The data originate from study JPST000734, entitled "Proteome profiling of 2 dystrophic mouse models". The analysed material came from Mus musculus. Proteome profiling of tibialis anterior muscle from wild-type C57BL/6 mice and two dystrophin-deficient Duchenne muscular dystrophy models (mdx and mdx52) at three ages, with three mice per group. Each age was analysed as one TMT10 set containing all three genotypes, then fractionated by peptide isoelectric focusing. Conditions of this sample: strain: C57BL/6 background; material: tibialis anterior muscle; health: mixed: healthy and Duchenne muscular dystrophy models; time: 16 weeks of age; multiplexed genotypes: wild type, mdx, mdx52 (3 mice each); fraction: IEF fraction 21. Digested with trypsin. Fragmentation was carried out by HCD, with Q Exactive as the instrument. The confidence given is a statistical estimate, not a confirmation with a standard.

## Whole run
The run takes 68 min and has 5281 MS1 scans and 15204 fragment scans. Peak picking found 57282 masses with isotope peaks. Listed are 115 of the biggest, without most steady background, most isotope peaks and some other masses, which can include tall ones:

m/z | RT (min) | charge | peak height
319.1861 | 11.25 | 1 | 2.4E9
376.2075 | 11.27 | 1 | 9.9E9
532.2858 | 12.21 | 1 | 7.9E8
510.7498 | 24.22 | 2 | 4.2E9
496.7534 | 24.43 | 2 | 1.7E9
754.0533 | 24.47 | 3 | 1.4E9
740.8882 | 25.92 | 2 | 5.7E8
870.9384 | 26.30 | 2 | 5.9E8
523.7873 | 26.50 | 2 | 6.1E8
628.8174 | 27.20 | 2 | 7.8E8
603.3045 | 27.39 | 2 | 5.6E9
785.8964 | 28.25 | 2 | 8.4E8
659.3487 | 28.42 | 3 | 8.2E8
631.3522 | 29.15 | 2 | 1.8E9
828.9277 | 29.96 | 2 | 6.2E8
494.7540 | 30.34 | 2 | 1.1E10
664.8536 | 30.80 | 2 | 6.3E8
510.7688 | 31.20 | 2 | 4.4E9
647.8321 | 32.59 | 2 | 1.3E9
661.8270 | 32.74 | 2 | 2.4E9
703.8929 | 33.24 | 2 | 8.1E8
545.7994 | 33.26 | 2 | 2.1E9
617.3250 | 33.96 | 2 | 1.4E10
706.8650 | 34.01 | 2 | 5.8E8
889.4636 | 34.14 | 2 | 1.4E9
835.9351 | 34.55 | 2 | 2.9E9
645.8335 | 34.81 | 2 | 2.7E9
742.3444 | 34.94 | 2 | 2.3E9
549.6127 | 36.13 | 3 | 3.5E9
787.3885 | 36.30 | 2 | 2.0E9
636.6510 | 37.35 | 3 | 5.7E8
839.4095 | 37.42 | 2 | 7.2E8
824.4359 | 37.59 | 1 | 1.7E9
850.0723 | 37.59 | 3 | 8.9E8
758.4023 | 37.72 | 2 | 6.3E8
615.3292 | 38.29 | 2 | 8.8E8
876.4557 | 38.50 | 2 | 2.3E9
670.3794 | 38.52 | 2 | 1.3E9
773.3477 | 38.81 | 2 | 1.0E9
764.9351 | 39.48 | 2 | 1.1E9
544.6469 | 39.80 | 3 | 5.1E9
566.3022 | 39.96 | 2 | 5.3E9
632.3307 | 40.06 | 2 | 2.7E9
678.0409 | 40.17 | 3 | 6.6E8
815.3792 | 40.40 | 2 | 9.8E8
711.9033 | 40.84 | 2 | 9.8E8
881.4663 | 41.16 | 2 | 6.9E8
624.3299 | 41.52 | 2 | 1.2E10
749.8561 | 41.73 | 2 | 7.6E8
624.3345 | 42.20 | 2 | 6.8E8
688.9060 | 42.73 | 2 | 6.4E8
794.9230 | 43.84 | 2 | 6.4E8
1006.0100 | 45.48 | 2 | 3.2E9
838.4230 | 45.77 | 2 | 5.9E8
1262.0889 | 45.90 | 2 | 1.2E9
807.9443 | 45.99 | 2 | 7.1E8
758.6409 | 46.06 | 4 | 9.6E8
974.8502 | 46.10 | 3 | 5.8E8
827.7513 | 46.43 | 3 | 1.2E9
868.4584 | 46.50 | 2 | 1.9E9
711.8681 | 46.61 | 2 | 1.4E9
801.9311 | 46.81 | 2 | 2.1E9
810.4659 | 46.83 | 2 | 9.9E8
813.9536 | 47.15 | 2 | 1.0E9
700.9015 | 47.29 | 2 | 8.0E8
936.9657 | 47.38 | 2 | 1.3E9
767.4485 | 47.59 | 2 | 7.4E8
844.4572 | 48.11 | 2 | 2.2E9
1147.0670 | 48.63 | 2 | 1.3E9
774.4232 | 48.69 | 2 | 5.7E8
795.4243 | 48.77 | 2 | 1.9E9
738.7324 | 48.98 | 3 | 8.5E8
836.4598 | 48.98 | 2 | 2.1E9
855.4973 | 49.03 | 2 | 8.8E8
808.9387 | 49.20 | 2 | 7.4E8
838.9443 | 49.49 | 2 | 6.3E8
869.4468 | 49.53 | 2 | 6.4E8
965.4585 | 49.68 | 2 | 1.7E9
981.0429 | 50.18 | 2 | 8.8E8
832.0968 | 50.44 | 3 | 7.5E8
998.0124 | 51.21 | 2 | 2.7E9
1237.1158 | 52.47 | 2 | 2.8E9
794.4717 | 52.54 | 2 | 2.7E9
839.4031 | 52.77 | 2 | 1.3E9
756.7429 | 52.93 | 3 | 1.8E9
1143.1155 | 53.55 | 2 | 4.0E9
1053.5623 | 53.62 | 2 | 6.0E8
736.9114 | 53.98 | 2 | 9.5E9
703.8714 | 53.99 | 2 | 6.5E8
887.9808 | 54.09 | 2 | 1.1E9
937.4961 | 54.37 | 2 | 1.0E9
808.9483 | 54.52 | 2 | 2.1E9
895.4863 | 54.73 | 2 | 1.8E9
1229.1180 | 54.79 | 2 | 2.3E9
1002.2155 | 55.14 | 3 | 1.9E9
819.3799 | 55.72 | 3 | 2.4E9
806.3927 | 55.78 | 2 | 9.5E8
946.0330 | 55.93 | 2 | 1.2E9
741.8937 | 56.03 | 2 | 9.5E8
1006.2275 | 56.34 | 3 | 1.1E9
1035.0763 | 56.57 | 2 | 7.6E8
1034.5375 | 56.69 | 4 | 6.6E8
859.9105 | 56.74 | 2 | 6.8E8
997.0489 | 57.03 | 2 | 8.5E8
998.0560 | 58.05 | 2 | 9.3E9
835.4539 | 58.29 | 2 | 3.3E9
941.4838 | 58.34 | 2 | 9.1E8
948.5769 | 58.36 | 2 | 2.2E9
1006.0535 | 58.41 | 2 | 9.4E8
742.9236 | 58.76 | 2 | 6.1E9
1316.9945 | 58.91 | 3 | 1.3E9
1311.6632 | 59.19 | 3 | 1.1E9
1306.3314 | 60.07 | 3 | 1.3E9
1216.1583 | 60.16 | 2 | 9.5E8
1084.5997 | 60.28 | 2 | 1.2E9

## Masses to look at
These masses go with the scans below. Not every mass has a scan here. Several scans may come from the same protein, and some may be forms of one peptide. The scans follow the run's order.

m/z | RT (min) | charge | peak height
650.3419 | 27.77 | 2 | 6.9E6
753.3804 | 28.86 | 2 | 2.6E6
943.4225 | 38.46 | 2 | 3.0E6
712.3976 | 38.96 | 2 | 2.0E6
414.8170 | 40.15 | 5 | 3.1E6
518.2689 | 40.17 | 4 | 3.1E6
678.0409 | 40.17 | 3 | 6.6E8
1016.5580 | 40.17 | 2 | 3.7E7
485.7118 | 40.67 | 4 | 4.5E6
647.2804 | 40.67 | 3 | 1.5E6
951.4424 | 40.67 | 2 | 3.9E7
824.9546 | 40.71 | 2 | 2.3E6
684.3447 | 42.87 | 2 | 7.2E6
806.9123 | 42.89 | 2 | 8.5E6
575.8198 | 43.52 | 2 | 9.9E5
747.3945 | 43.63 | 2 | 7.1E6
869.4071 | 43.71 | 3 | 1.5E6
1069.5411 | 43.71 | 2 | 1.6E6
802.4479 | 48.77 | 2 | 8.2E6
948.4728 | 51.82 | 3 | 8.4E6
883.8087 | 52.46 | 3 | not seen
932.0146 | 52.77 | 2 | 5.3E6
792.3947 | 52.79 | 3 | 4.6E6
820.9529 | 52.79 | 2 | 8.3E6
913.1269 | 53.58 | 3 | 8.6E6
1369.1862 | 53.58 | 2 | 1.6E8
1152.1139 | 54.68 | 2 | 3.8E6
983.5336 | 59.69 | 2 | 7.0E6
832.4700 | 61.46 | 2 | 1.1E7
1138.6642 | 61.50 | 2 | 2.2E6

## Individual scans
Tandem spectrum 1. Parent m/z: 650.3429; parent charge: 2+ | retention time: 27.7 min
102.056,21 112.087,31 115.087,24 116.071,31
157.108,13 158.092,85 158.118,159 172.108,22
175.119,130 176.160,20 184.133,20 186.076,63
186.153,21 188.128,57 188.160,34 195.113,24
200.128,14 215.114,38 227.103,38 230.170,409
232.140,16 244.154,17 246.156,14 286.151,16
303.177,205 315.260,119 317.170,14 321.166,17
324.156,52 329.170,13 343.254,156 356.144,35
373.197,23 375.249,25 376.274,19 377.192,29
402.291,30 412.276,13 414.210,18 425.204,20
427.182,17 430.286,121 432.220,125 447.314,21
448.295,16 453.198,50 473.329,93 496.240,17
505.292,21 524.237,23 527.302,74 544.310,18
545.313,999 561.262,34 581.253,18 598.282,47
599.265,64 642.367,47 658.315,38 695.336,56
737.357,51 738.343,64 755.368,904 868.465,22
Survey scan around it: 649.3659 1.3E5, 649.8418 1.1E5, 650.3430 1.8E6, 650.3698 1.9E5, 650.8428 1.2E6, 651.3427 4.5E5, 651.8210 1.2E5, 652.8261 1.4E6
Best match: (tmt)-LSDPPEEAGR
Certainty: 0.99
Matched peaks:
b3	545.31
y7	755.37
cleaved tag	230.17
y3	303.18
b1	343.25
y1	175.12
y4	432.22
b2	430.29
a1	315.26
y1-NH3	158.09
b3-H2O	527.30
y7-NH3	738.34
PPE internal	324.16
y7-H2O	737.36
PPEE internal	453.20
b4	642.37
y6	658.32
PE internal	227.10
y2-NH3	215.11
PEE internal	356.14
y5	561.26
R-NH3 immonium	112.09
a2	402.29
PP internal	195.11
PPEEA internal	524.24
b6	868.47
E immonium	102.06
y4-H2O	414.21
PPEEAG internal	581.25
PEEA internal	427.18
y2	232.14
y3-NH3	286.15
y1-H2O	157.11
b2-H2O	412.28

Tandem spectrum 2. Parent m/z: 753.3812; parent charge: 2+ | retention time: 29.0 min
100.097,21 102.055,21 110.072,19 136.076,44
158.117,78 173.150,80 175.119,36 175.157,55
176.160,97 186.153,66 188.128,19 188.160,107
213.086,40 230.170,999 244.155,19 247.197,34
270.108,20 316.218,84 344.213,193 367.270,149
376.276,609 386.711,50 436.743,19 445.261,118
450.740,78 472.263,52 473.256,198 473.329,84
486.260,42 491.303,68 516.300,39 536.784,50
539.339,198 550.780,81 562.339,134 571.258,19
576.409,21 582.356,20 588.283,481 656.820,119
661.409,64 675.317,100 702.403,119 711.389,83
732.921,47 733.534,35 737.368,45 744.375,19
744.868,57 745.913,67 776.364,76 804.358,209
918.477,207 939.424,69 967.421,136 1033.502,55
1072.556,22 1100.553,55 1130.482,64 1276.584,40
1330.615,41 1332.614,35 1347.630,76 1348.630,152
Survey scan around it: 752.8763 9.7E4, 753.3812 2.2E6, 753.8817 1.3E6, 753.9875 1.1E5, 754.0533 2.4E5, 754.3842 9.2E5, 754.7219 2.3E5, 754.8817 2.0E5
Best match: (tmt)-NEDSEYYK(tmt)
Certainty: 0.99
Matched peaks:
cleaved tag	230.17
y1	376.28
b3	588.28
b5	804.36
y5	918.48
b2	473.26
y2	539.34
b1	344.21
b6	967.42
y3	702.40
a2	445.26
b4	675.32
a1	316.22
y5-H2O^2	450.74
a5	776.36
a6	939.42
b7	1130.48
prec-NH3^2	744.87
y6	1033.50
Y immonium	136.08
E immonium	102.06
b3-NH3	571.26
prec-H2O^2	744.38

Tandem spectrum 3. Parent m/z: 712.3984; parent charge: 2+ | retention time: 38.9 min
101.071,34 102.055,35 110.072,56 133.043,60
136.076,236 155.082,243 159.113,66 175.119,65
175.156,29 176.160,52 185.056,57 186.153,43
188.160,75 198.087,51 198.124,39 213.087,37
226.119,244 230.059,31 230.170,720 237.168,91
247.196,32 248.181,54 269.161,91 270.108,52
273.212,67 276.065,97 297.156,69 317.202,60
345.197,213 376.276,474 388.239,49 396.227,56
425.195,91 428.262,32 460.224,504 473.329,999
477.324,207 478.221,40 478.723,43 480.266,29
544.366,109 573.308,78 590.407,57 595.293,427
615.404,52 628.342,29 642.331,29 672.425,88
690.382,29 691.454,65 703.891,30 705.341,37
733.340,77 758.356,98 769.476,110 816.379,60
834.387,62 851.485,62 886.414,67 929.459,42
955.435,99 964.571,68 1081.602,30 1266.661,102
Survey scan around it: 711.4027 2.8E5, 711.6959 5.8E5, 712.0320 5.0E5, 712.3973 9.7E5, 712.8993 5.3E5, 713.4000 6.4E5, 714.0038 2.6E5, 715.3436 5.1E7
Best match: (tmt)-DDIC(cam)TITK(tmt)
Certainty: 0.99
Matched peaks:
cleaved tag	230.17
b2	460.22
y1	376.28
b1	345.20
y2	477.32
b3	573.31
b4	733.34
y6	964.57
y4	691.45
b5	834.39
y5	851.49
b5-H2O	816.38
C(cam) immonium	133.04
a1	317.20
y3	590.41
b6-H2O	929.46
a4	705.34

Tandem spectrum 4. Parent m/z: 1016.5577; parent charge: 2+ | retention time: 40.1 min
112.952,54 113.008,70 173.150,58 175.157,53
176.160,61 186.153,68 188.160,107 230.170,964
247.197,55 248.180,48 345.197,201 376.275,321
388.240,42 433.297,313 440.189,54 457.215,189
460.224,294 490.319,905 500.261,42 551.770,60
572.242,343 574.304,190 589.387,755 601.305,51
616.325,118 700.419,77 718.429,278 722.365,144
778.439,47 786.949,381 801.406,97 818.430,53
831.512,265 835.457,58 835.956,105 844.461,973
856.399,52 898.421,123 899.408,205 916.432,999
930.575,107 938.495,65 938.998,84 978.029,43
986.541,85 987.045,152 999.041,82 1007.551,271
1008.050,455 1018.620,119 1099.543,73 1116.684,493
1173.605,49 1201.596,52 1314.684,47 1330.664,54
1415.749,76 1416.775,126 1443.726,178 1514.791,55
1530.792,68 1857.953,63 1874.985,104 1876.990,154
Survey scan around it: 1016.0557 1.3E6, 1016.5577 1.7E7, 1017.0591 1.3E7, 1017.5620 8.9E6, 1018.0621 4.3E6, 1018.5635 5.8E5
Best match: (tmt)-DDRGQDVSVLEVGGK(tmt)
Certainty: 0.99
Matched peaks:
b6	916.43
y14^2	844.46
cleaved tag	230.17
y3	490.32
y4	589.39
y9	1116.68
prec-NH3^2	1008.05
y13^2	786.95
y1	376.28
y2	433.30
b2	460.22
y5	718.43
prec-H2O^2	1007.55
y6	831.51
b6-NH3	899.41
b1	345.20
DRGQ internal	457.22
b11	1443.73
b11^2	722.37
b6-H2O	898.42
b3	616.33
y7	930.58
y14-NH3^2	835.96
b5	801.41
y5-H2O	700.42
b8^2	551.77
y14-H2O^2	835.46
b9	1201.60
b9^2	601.31
a9	1173.61
b10	1314.68
y13-NH3^2	778.44

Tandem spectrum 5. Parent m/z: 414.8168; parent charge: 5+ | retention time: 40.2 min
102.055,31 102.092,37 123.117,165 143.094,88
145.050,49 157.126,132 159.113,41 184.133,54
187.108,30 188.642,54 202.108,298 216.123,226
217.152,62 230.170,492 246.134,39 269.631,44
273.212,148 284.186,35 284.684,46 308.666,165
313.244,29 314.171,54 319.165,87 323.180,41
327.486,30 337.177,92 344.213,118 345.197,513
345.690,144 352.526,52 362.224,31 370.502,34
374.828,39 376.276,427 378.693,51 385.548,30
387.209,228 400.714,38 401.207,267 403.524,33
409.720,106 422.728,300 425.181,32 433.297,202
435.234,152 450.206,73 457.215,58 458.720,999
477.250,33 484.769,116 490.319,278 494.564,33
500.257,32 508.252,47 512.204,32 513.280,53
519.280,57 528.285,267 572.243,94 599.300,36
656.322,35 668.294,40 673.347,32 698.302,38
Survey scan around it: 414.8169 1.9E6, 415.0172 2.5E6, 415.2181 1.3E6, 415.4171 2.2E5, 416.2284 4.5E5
Against scan 4, this peptide measures about 37.95 Da heavier. Recurring here: that scan's b1, y1, y2 and y3.
Best match: (tmt)-DDRGQDVSVLEVGGK(tmt) and a calcium ion in place of two protons (+37.947 Da), position not fixed by the fragments
Certainty: 0.90
Matched peaks:
b6^2	458.72
b1	345.20
cleaved tag	230.17
y1	376.28
y3	490.32
b5^2	401.21
y8^2	528.29
y2	433.30
b3^2	308.67
y6^2	435.23
y7^2	484.77
b4^2	337.18
b6-NH3^2	450.21
y2^2	217.15
DRGQ internal	457.22
y8-H2O^2	519.28
y1^2	188.64
y5^2	378.69
b7^2	508.25
VS-CO internal	159.11
b3-NH3	599.30
b4-NH3	656.32
b4	673.35
VS internal	187.11

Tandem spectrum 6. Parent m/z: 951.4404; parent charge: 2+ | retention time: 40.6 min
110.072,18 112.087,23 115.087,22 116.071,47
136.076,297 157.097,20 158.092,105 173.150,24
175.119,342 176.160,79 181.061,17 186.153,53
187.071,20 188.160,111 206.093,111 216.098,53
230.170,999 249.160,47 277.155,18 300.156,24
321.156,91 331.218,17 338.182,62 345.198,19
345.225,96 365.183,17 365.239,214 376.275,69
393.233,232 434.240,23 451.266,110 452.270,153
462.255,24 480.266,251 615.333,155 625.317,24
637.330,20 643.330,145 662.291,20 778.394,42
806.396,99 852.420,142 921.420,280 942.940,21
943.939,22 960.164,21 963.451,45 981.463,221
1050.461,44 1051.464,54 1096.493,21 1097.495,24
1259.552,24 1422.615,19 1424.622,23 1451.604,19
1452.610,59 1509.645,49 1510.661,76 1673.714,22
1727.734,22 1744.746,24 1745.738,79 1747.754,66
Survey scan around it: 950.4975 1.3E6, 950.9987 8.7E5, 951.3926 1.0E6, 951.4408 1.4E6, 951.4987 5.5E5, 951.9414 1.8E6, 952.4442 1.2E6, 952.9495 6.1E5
Best match: (tmt)-YSYYDESQGEIYR
Certainty: 0.99
Matched peaks:
cleaved tag	230.17
y1	175.12
Y immonium	136.08
b5	921.42
b2	480.27
b1	393.23
y8	981.46
a1	365.24
a3	615.33
a2	452.27
b3	643.33
y7	852.42
y3	451.27
y1-NH3	158.09
b4	806.40
y2-NH3	321.16
y2	338.18
b6 isotope	1051.46
SQ internal	216.10
y12	1509.65
IY-CO internal	249.16
y8-H2O	963.45
b6	1050.46
a4	778.39
b2-H2O	462.26
b3-H2O	625.32
GEI internal	300.16
y9 isotope	1097.50
y10	1259.55
R-NH3 immonium	112.09
y3-NH3	434.24
y9	1096.49
y5	637.33
GE internal	187.07
b10	1451.60
y11	1422.62
IY internal	277.16

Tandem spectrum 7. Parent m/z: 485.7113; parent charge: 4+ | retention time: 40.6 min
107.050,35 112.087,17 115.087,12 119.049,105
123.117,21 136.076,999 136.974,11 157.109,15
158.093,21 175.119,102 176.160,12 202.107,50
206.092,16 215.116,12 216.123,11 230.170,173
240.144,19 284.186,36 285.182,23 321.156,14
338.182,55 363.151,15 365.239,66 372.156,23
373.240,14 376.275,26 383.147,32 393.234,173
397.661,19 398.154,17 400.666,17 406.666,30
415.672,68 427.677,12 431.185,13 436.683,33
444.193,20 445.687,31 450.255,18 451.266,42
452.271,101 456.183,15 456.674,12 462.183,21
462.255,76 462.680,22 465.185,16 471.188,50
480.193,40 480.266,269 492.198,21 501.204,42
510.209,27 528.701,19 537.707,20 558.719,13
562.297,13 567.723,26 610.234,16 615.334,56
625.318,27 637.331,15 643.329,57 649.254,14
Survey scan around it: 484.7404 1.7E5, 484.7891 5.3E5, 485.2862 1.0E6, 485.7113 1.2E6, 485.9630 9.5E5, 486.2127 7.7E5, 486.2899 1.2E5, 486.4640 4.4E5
Compared with scan 6, the neutral mass is about 37.95 Da heavier. The peaks in common include scan 6's b1, b2, b3, y1, y2, y3 and y5.
Best match: (tmt)-YSYYDESQGEIYR, carrying a calcium ion in place of two protons (+37.947 Da) at an undetermined site
Certainty: 0.90
Matched peaks:
Y immonium	136.08
b2	480.27
b1	393.23
cleaved tag	230.17
y1	175.12
a2	452.27
b2-H2O	462.26
a1	365.24
b3	643.33
a3	615.33
y2	338.18
y8-H2O^2	501.20
y3	451.27
y8^2	510.21
b3-H2O	625.32
y9^2	567.72
y1-NH3	158.09
R-NH3 immonium	112.09
y1-H2O	157.11
y5	637.33
y10^2	649.25
y2-NH3	321.16
y9-H2O^2	558.72
y4-H2O	562.30

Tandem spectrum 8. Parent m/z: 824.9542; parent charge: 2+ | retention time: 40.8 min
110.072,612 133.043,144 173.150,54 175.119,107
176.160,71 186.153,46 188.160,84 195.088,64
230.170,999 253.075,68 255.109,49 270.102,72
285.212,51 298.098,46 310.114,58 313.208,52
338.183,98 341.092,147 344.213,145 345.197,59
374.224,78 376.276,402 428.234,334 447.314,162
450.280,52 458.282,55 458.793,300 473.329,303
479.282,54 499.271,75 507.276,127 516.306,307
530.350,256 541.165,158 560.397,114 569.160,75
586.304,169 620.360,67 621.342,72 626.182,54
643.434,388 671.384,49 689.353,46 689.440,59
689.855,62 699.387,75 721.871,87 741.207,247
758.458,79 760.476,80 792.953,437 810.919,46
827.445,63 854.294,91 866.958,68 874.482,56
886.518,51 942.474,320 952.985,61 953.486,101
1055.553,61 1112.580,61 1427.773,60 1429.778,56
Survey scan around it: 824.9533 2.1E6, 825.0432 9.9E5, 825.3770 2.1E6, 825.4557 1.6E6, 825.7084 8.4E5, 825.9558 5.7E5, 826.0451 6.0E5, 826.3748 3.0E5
Best match: (tmt)-M(ox)DASIQDLGPK(tmt)
Certainty: 0.99
Matched peaks:
cleaved tag	230.17
prec-CH4SO^2	792.95
y1	376.28
y4	643.43
b2-CH4SO	428.23
b7-CH4SO	942.47
y2	473.33
y3	530.35
b4-CH4SO	586.30
y5	758.46
b3-CH4SO	499.27
b5-CH4SO	699.39
b6-CH4SO	827.45
b8-CH4SO	1055.55
b9-CH4SO	1112.58
y6	886.52

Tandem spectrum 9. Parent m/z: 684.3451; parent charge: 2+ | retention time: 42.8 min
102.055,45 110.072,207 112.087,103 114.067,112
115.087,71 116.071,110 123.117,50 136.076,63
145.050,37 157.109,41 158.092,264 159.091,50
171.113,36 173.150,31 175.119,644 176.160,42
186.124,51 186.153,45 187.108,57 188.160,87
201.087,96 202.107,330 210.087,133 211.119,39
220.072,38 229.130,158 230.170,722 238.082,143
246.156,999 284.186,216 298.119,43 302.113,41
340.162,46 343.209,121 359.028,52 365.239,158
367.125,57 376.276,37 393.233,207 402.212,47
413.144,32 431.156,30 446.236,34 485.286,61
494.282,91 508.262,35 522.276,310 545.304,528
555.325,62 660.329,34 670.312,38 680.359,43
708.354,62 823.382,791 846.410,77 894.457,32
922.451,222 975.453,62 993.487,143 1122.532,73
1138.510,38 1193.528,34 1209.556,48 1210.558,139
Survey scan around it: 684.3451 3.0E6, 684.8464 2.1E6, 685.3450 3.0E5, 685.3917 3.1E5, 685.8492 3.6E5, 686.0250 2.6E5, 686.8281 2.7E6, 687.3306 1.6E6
Best match: (tmt)-YEWDVAEAR
Certainty: 0.99
Matched peaks:
y2	246.16
b4	823.38
cleaved tag	230.17
y1	175.12
y5	545.30
b2	522.28
y1-NH3	158.09
b5	922.45
b1	393.23
a1	365.24
y2-NH3	229.13
b6	993.49
R-NH3 immonium	112.09
AE internal	201.09
a2	494.28
y7	846.41
b7	1122.53
Y immonium	136.08
y8	975.45
b3	708.35
W immonium	159.09
E immonium	102.06
a3	680.36
WD internal	302.11
y1-H2O	157.11
VA internal	171.11
y6	660.33
y4	446.24
a5	894.46
EWD-H2O internal	413.14
EWD internal	431.16

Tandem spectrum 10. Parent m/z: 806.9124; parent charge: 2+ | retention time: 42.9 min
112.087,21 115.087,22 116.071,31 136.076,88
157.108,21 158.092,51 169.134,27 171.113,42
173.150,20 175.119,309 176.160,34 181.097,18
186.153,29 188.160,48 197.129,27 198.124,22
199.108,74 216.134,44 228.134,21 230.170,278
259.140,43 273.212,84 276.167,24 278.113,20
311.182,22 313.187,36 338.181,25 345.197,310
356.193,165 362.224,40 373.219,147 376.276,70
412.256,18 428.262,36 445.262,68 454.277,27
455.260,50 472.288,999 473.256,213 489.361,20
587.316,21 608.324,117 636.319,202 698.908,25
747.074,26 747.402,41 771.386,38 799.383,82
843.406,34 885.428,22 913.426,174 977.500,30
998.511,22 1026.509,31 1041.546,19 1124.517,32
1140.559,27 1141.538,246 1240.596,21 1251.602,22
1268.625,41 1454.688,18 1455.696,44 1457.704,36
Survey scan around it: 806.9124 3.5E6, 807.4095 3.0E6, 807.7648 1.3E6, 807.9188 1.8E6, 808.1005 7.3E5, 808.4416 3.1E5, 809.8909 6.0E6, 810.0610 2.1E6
Best match: (tmt)-DQYYNIDVPTR
Certainty: 0.99
Matched peaks:
y4	472.29
b1	345.20
y1	175.12
cleaved tag	230.17
b7	1141.54
b2	473.26
b3	636.32
b5	913.43
y3-NH3	356.19
y3	373.22
a3	608.32
Y immonium	136.08
b4	799.38
PT internal	199.11
a2	445.26
y1-NH3	158.09
y4-NH3	455.26
y2-NH3	259.14
PT-CO internal	171.11
y10	1268.63
a4	771.39
b7-NH3	1124.52
b6	1026.51
y8	977.50
VP-CO internal	169.13
y4-H2O	454.28
VP internal	197.13
y9	1140.56
y2	276.17
a5	885.43
y10-NH3	1251.60
a6	998.51
y1-H2O	157.11
NI internal	228.13
b8	1240.60
R-NH3 immonium	112.09
y5	587.32
YN internal	278.11
PT-H2O internal	181.10

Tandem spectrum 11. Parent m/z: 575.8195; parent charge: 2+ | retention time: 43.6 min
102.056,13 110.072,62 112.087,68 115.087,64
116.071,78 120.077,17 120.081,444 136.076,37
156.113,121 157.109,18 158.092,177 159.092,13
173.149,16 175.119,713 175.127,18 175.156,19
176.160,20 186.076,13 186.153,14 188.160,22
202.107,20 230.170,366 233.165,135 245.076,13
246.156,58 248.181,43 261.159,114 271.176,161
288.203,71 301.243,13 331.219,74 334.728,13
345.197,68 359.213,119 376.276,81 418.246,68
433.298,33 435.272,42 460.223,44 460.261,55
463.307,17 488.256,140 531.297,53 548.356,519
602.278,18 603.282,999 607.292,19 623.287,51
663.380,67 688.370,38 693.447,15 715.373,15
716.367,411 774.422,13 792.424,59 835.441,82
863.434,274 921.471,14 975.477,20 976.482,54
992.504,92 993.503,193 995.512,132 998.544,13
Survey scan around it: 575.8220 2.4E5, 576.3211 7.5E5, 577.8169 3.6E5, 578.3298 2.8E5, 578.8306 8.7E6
Best match: (tmt)-EEDIFIR
Certainty: 0.50
Other possibilities: (tmt)-EEDLFLR (0.50)
Mass alone cannot separate the I and L versions.
Matched peaks, taking the likeliest candidate:
b3	603.28
y1	175.12
y4	548.36
F immonium	120.08
b4	716.37
cleaved tag	230.17
b5	863.43
y1-NH3	158.09
y2-NH3	271.18
b2	488.26
IF-CO internal	233.17
b1	359.21
IF internal	261.16
a5	835.44
a1	331.22
y2	288.20
y3-NH3	418.25
R-NH3 immonium	112.09
y5	663.38
y6	792.42
a2	460.26
y3	435.27
a4	688.37
y1-H2O	157.11
ED internal	245.08
E immonium	102.06

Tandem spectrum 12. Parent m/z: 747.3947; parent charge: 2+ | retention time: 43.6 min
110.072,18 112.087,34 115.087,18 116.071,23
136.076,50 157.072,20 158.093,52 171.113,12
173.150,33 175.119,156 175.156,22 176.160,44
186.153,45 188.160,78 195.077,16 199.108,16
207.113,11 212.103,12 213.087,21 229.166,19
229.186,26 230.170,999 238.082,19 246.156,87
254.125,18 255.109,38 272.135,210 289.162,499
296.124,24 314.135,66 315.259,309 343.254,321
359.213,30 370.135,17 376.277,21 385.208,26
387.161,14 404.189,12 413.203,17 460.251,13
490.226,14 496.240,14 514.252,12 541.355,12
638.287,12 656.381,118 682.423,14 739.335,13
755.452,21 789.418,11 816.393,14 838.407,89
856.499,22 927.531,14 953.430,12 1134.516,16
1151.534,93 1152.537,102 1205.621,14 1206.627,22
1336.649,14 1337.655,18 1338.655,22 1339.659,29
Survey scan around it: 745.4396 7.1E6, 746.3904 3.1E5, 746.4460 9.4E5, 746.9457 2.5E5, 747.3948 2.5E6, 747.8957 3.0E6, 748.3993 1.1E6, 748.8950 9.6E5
Best match: (tmt)-LPTDVTAYDNR
Certainty: 0.99
Matched peaks:
cleaved tag	230.17
y2	289.16
b1	343.25
a1	315.26
y2-NH3	272.14
y1	175.12
b4	656.38
y10 isotope	1152.54
y10	1151.53
y7	838.41
PTD internal	314.14
y1-NH3	158.09
Y immonium	136.08
R-NH3 immonium	112.09
PTD-H2O internal	296.12
b6	856.50
b5	755.45
PTDV internal	413.20
PT internal	199.11
y10-NH3	1134.52
b7	927.53
y3-NH3	387.16
b9	1205.62
y6	739.34
y3	404.19
y5	638.29
y8	953.43
b3	541.36
PT-CO internal	171.11
PTDVT internal	514.25

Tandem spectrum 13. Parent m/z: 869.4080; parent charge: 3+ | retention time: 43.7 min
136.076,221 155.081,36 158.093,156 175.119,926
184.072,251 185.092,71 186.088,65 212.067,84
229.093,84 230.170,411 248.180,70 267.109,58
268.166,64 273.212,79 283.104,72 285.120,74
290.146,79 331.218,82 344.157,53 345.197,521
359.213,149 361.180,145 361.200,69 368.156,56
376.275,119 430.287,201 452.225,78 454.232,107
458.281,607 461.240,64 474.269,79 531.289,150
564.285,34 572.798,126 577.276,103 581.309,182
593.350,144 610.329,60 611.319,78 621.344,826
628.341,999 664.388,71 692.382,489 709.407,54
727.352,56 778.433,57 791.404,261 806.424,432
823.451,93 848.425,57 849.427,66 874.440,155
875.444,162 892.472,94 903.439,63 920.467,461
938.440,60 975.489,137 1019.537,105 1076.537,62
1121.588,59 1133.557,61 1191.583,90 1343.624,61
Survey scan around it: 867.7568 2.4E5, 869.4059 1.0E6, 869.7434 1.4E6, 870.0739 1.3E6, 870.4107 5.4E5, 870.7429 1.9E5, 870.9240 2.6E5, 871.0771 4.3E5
Best match: (tmt)-DLYANNVMSGGTTMYPGIADRM
Certainty: 0.60
Matched peaks:
b3	621.34
b2	458.28
b1	345.20
b4	692.38
b6	920.47
b5	806.42
cleaved tag	230.17
Y immonium	136.08
a2	430.29
a3	593.35
PGIAD internal	454.23
b7	1019.54
a6	892.47
a4	664.39
PGI internal	268.17
b6-NH3	903.44
b8-NH3	1133.56
PGIADR internal	610.33
a5	778.43

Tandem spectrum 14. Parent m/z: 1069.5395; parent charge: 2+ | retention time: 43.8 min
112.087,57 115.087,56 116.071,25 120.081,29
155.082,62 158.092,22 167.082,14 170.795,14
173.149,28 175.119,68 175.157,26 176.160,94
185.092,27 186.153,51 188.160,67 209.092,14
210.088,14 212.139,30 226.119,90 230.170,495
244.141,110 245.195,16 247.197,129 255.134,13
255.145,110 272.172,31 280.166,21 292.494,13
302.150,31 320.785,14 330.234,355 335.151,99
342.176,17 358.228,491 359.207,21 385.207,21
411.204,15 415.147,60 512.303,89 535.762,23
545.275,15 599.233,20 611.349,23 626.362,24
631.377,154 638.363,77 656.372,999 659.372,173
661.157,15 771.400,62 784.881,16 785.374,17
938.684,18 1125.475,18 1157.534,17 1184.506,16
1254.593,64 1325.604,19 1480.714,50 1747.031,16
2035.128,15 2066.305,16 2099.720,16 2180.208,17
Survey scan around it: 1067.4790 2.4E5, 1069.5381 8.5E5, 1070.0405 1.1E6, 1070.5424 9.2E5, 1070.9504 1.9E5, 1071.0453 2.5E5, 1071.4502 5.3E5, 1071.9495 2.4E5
Best match: (tmt)-QPGFPQPSPSDDPSLSPR
Certainty: 0.99
Matched peaks:
y6	656.37
cleaved tag	230.17
b1	358.23
a1	330.23
b4	659.37
a4	631.38
y2-NH3	255.15
PQ internal	226.12
b3	512.30
y6-H2O	638.36
y1	175.12
y12	1254.59
y7	771.40
PG internal	155.08
PSDD internal	415.15
R-NH3 immonium	112.09
PGF internal	302.15
y2	272.17
F immonium	120.08
PS internal	185.09
y10^2	535.76
y1-NH3	158.09
y3	359.21
PSLS internal	385.21
PSPSDD internal	599.23
y3-NH3	342.18
y11	1157.53
PS-H2O internal	167.08

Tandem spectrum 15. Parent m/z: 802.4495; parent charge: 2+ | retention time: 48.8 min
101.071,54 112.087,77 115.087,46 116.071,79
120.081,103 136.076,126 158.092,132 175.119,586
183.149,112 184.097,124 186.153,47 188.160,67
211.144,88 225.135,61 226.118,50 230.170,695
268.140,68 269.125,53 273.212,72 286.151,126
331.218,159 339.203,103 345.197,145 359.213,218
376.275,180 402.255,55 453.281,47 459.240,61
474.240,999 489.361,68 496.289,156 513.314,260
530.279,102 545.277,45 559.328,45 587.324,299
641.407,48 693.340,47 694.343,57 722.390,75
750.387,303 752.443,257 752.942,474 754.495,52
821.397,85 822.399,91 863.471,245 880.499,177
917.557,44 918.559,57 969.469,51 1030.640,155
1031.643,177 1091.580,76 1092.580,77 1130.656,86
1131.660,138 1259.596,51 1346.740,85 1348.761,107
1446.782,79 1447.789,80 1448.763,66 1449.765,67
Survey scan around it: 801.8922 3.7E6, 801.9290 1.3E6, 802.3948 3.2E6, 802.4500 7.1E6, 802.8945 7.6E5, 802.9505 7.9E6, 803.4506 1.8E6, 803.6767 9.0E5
Best match: (tmt)-EDLYLK(succ)PIQR
Certainty: 0.90
Matched peaks:
b2	474.24
cleaved tag	230.17
y1	175.12
b4	750.39
b3	587.32
y4	513.31
b5	863.47
b1	359.21
a1	331.22
y4-NH3	496.29
y1-NH3	158.09
Y immonium	136.08
y2-NH3	286.15
PI-CO internal	183.15
PIQ internal	339.20
PI internal	211.14
y8	1130.66
b6 isotope	1092.58
R-NH3 immonium	112.09
b6	1091.58
a4	722.39
Q immonium	101.07
a3	559.33

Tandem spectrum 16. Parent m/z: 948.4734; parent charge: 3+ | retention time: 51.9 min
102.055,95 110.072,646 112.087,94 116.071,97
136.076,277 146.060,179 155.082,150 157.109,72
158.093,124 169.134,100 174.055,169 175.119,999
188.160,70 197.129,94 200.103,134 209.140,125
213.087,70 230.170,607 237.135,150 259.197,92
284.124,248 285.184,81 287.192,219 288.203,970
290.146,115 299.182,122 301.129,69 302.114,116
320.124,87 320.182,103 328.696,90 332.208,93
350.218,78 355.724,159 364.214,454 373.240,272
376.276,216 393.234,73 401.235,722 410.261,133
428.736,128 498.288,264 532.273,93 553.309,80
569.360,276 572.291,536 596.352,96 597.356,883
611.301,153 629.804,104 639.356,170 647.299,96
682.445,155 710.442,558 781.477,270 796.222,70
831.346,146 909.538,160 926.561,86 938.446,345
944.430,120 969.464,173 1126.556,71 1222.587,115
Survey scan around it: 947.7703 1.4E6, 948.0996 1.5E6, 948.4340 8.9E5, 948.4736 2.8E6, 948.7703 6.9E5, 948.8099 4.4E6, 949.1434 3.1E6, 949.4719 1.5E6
Best match: (tmt)-GNPVIAQW(kyn)EEVEDASEEAPLRDR
Certainty: 0.85
Matched peaks:
y1	175.12
b4	597.36
b2	401.24
cleaved tag	230.17
b5	710.44
y10^2	572.29
y6^2	364.21
a4	569.36
a2	373.24
b6	781.48
b3	498.29
b1	287.19
y5-NH3	639.36
b7	909.54
a5	682.45
AQ internal	200.10
y7^2	428.74
y1-NH3	158.09
W(kyn)E-H2O internal	302.11
y2	290.15
y11^2	629.80
y5-NH3^2	320.18
PV-CO internal	169.13
E immonium	102.06
PV internal	197.13
R-NH3 immonium	112.09
a1	259.20
y5^2	328.70
W(kyn)E internal	320.12
y1-H2O	157.11
y10-NH3	1126.56

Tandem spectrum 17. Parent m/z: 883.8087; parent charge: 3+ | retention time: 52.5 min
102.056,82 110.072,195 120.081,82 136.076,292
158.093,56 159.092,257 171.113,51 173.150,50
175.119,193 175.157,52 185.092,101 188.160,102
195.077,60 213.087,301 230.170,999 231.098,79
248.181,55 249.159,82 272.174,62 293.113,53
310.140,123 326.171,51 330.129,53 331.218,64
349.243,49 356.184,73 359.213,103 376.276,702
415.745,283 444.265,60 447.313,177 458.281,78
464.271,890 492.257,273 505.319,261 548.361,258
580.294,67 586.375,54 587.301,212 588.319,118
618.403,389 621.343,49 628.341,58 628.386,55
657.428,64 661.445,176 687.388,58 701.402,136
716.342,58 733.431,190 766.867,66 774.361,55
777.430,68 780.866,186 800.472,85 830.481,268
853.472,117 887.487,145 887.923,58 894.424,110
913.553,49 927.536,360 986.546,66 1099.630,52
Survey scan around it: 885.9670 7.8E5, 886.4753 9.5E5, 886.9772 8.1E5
Best match: WLK(tmt)DDVLYETETPPDLEK(tmt)
Certainty: 0.99
Matched peaks:
cleaved tag	230.17
y6^2	464.27
y1	376.28
y3	618.40
y6	927.54
PD internal	213.09
Y immonium	136.08
y5^2	415.75
y5	830.48
y2	505.32
W immonium	159.09
y4	733.43
b5	887.49
LK(tmt)DD internal	701.40
PPD internal	310.14
K(tmt)DD internal	588.32
PD-CO internal	185.09
E immonium	102.06
ET internal	231.10
b6	986.55
b3	657.43
a2	272.17
K(tmt)DDV internal	687.39
LK(tmt)D internal	586.38
DDV internal	330.13
YE internal	293.11
b7	1099.63
PDL internal	326.17

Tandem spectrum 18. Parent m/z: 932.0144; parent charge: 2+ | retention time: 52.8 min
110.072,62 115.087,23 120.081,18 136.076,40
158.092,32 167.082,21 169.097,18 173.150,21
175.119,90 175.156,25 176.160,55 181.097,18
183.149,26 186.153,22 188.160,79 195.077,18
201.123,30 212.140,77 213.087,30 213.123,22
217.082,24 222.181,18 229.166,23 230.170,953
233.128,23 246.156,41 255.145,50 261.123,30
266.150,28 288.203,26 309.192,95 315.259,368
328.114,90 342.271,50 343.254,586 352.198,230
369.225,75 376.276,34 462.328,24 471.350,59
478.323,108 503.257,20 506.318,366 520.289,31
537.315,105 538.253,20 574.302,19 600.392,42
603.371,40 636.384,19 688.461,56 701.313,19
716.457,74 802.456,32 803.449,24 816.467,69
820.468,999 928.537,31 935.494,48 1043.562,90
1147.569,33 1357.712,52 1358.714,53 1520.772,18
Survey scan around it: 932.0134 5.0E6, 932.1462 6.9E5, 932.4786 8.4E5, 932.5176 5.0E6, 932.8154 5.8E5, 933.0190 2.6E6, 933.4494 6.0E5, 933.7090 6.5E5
Best match: (tmt)-IYPLPDDPSVPAPPR
Certainty: 0.99
Matched peaks:
y8	820.47
cleaved tag	230.17
b1	343.25
a1	315.26
b2	506.32
y3-NH3	352.20
a2	478.32
y5	537.32
y1	175.12
b7	1043.56
PDD internal	328.11
y3	369.23
b4	716.46
a4	688.46
y13 isotope	1358.71
y13	1357.71
y2-NH3	255.15
y9	935.49
Y immonium	136.08
b3	603.37
y11	1147.57
y1-NH3	158.09
y8-H2O	802.46
y5-NH3	520.29
b6	928.54
YP internal	261.12
PD internal	213.09
PAP internal	266.15
y8-NH3	803.45
YP-CO internal	233.13
PLPDD internal	538.25
y6	636.38
y14	1520.77
PA internal	169.10

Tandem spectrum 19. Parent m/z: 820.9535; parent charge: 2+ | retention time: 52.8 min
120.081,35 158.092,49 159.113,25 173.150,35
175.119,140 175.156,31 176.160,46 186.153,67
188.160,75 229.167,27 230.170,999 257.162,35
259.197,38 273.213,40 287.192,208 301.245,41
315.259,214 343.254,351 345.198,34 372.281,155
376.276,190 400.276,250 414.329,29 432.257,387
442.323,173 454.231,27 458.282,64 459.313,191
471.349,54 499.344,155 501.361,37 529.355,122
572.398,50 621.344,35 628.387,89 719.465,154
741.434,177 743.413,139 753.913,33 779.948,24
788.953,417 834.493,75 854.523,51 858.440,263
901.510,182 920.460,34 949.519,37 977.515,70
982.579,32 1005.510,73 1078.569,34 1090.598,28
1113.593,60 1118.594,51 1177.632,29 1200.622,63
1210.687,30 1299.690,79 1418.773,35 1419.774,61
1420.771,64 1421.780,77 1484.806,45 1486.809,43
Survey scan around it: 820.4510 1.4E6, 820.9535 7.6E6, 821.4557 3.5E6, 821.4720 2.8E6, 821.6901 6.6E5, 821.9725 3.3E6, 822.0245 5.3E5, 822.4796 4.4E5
Best match: (tmt)-GLVEDDFLM(ox)K(tmt)
Certainty: 0.99
Matched peaks:
cleaved tag	230.17
prec-CH4SO^2	788.95
b6	858.44
b2	400.28
b1	287.19
y2-CH4SO	459.31
y1	376.28
a2	372.28
b3	499.34
y4-CH4SO	719.47
b5	743.41
b4	628.39
y5-CH4SO	834.49
b7	1005.51
a7	977.52
a3	471.35
b8	1118.59
y3-CH4SO	572.40
a1	259.20
y6-CH4SO	949.52
F immonium	120.08
y7-CH4SO	1078.57
y8-CH4SO	1177.63
a8	1090.60

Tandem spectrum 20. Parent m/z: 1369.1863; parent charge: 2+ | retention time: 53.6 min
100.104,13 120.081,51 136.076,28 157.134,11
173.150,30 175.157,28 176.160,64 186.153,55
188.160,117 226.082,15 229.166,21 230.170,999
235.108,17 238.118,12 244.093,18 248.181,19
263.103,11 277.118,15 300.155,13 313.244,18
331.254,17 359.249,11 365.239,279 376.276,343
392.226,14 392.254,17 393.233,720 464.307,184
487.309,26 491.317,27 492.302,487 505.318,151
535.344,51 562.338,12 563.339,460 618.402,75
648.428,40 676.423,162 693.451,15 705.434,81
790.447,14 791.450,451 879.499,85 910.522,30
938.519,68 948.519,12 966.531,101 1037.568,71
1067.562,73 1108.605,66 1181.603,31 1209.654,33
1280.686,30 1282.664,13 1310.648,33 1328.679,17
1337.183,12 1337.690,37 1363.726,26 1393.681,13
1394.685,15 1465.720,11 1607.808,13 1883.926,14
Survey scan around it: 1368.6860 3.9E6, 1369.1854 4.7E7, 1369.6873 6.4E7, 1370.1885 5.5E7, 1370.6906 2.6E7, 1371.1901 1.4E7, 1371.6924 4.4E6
Best match: (tmt)-YVALDFENEM(ox)ATAASSSSLEK(tmt)
Certainty: 0.99
Matched peaks:
cleaved tag	230.17
b1	393.23
b2	492.30
b3	563.34
b5	791.45
y1	376.28
a1	365.24
a2	464.31
b4	676.42
y2	505.32
y7	966.53
y6	879.50
y4	705.43
y3	618.40
b7	1067.56
y8	1037.57
b6	938.52
y9	1108.61
F immonium	120.08
a3	535.34
a4	648.43
y10	1209.65
b9	1310.65
b8	1181.60
y11	1280.69
a6	910.52
Y immonium	136.08
y2-H2O	487.31
y12-CH4SO	1363.73
EN internal	244.09
DF-CO internal	235.11
EN-H2O internal	226.08
FE internal	277.12
b10-CH4SO isotope	1394.69
ALD internal	300.16
b10-CH4SO	1393.68
y7-H2O	948.52
prec-CH4SO^2	1337.18
DF internal	263.10
y1-NH3	359.25

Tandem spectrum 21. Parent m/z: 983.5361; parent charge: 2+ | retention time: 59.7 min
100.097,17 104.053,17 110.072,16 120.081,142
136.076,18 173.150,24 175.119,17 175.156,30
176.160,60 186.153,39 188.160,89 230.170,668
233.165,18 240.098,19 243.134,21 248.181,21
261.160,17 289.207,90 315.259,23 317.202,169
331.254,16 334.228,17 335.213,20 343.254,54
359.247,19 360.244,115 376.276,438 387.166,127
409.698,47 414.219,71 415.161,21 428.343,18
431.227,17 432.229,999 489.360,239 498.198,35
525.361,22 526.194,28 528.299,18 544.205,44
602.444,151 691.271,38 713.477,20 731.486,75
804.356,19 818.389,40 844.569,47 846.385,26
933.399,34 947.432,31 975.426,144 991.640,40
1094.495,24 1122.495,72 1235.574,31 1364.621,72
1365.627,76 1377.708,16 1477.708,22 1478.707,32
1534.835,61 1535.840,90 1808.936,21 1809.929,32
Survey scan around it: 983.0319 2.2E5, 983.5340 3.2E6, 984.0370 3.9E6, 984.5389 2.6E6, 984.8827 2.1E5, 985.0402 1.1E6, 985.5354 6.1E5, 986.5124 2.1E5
Best match: (tmt)-SDPD(-h2o)GYEFLEILK(tmt)
Certainty: 0.80
Matched peaks:
b2	432.23
cleaved tag	230.17
y1	376.28
y2	489.36
b1	317.20
y3	602.44
b7	975.43
F immonium	120.08
y11 isotope	1535.84
a1	289.21
b10 isotope	1365.63
y4	731.49
b10	1364.62
b8	1122.50
b2-H2O	414.22
y11	1534.84
y5	844.57
PD(-h2o)GYE internal	544.21
a6	818.39
y6	991.64
PD(-h2o)GYEF internal	691.27
b11 isotope	1478.71
b9	1235.57
a7	947.43
b6	846.39
a8	1094.50
b11	1477.71
LE internal	243.13
PD(-h2o)GY internal	415.16
y4-H2O	713.48
y1-NH3	359.25
FL-CO internal	233.17
Y immonium	136.08
FL internal	261.16

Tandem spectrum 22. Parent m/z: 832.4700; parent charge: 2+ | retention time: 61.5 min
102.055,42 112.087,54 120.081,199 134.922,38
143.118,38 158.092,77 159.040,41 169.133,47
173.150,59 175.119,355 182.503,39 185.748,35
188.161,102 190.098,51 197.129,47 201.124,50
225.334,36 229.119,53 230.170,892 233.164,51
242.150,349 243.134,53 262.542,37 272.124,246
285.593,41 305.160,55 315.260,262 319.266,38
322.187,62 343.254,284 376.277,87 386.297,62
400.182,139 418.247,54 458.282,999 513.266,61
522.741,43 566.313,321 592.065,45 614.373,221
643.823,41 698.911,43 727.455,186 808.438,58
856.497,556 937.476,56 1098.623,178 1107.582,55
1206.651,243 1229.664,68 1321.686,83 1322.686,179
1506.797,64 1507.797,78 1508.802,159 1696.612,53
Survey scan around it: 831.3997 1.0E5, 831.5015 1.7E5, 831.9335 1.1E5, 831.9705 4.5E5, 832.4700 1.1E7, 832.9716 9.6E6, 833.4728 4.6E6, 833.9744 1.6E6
Best match: (tmt)-LDVGLELEMLFR
Certainty: 0.99
Matched peaks:
b2	458.28
cleaved tag	230.17
b6	856.50
y1	175.12
y4	566.31
b1	343.25
a1	315.26
DVG internal	272.12
y10	1206.65
b4	614.37
F immonium	120.08
b5	727.46
b8	1098.62
y11	1321.69
y1-NH3	158.09
b9	1229.66
y2	322.19
y6	808.44
y7	937.48
y9	1107.58
y2-NH3	305.16
y3-NH3	418.25
R-NH3 immonium	112.09
LE internal	243.13
E immonium	102.06

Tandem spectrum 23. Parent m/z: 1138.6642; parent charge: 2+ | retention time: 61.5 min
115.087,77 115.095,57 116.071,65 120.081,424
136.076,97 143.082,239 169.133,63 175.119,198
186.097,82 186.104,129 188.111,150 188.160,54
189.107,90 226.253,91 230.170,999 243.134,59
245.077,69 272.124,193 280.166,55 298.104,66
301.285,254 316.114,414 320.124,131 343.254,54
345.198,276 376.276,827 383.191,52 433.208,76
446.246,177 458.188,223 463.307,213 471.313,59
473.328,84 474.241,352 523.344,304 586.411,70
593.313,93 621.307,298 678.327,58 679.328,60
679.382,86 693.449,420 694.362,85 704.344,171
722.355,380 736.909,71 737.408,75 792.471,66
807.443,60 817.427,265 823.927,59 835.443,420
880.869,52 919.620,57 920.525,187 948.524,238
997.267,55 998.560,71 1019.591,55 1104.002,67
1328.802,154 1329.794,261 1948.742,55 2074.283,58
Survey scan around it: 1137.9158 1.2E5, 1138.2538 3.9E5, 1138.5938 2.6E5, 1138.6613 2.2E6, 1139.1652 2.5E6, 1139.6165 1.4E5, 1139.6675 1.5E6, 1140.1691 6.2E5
Best match: (tmt)-DEFTIIPVLVGALSESK(tmt)
Certainty: 0.99
Matched peaks:
cleaved tag	230.17
y1	376.28
F immonium	120.08
b5	835.44
b4	722.36
b2	474.24
b3	621.31
b1	345.20
b5-H2O	817.43
b6	948.52
y2	463.31
y7	920.53
a2	446.25
b4-H2O	704.34
y11	1328.80
a3	593.31
y4	679.38
a4	694.36
y5	792.47
a5	807.44
y8	1019.59

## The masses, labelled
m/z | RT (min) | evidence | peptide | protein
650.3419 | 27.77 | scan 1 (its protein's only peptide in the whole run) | (tmt)-LSDPPEEAGR | Cmc2 (rests on one peptide)
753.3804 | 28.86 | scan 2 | (tmt)-NEDSEYYK(tmt) | Casq2
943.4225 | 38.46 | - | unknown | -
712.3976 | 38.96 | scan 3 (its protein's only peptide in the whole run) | (tmt)-DDIC(cam)TITK(tmt) | Ctbs (rests on one peptide)
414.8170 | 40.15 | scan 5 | (tmt)-DDRGQDVSVLEVGGK(tmt), carrying a calcium ion in place of two protons (+37.947 Da) at an undetermined site | Myom2
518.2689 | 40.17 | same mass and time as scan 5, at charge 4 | (tmt)-DDRGQDVSVLEVGGK(tmt) + a calcium ion in place of two protons (+37.947 Da) (site open) | Myom2
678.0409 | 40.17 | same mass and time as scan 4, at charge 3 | (tmt)-DDRGQDVSVLEVGGK(tmt) | Myom2
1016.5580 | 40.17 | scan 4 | (tmt)-DDRGQDVSVLEVGGK(tmt) | Myom2
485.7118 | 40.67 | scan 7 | (tmt)-YSYYDESQGEIYR with a calcium ion in place of two protons (+37.947 Da); the site is not settled | Memo1
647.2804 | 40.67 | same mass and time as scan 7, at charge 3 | (tmt)-YSYYDESQGEIYR, carrying a calcium ion in place of two protons (+37.947 Da) at an undetermined site | Memo1
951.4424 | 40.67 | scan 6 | (tmt)-YSYYDESQGEIYR | Memo1
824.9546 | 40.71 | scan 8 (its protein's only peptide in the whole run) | (tmt)-M(ox)DASIQDLGPK(tmt) | Tbc1d24 (rests on one peptide)
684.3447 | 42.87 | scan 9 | (tmt)-YEWDVAEAR | Eef2
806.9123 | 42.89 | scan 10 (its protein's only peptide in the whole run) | (tmt)-DQYYNIDVPTR | Prg4 (rests on one peptide)
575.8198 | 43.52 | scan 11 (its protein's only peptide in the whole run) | (tmt)-EEDIFIR (I or L uncertain) | Lca5 (or a close relative) (rests on one peptide)
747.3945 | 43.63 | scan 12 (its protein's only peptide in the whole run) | (tmt)-LPTDVTAYDNR | Nudcd1 (rests on one peptide)
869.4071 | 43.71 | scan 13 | (tmt)-DLYANNVMSGGTTMYPGIADRM (uncertain) | Acta1, if the peptide is right
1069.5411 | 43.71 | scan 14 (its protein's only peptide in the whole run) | (tmt)-QPGFPQPSPSDDPSLSPR | Ppp1r14a (rests on one peptide)
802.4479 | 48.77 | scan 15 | (tmt)-EDLYLK(succ)PIQR | Eef2
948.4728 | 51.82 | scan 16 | (tmt)-GNPVIAQW(kyn)EEVEDASEEAPLRDR | a variant or close relative of Srl
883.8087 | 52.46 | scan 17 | WLK(tmt)DDVLYETETPPDLEK(tmt) | Myom2
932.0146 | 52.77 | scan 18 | (tmt)-IYPLPDDPSVPAPPR | Myof
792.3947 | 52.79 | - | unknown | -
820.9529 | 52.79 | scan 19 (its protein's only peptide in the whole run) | (tmt)-GLVEDDFLM(ox)K(tmt) | Sbf1 (rests on one peptide)
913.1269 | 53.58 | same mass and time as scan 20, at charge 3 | (tmt)-YVALDFENEM(ox)ATAASSSSLEK(tmt) | Acta1 (or a close relative)
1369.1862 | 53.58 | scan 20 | (tmt)-YVALDFENEM(ox)ATAASSSSLEK(tmt) | Acta1 (or a close relative)
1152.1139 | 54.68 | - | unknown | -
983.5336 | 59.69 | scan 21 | (tmt)-SDPD(-h2o)GYEFLEILK(tmt) (uncertain) | Casq2, if the peptide is right
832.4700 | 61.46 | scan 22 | (tmt)-LDVGLELEMLFR | Srl
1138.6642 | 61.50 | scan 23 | (tmt)-DEFTIIPVLVGALSESK(tmt) | Memo1

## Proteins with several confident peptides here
- Scans 4, 5 and 17: 2 peptides of Myomesin 2 (Myom2, Q14BI5). These scans cover residues 1163-1180 and 1204-1218 of its 1463 residues.
- Scans 6, 7 and 23: 2 peptides of Protein MEMO1 (Memo1, Q91VH6). These scans cover residues 149-165 and 199-211 of its 297 residues.
- Scans 9 and 15: 2 peptides of Elongation factor 2 (Eef2, P58252). These scans cover residues 440-449 and 639-647 of its 858 residues.
- Scans 16 and 22: 2 peptides of Sarcalumenin (Srl, Q7TQ48) or of its close relatives.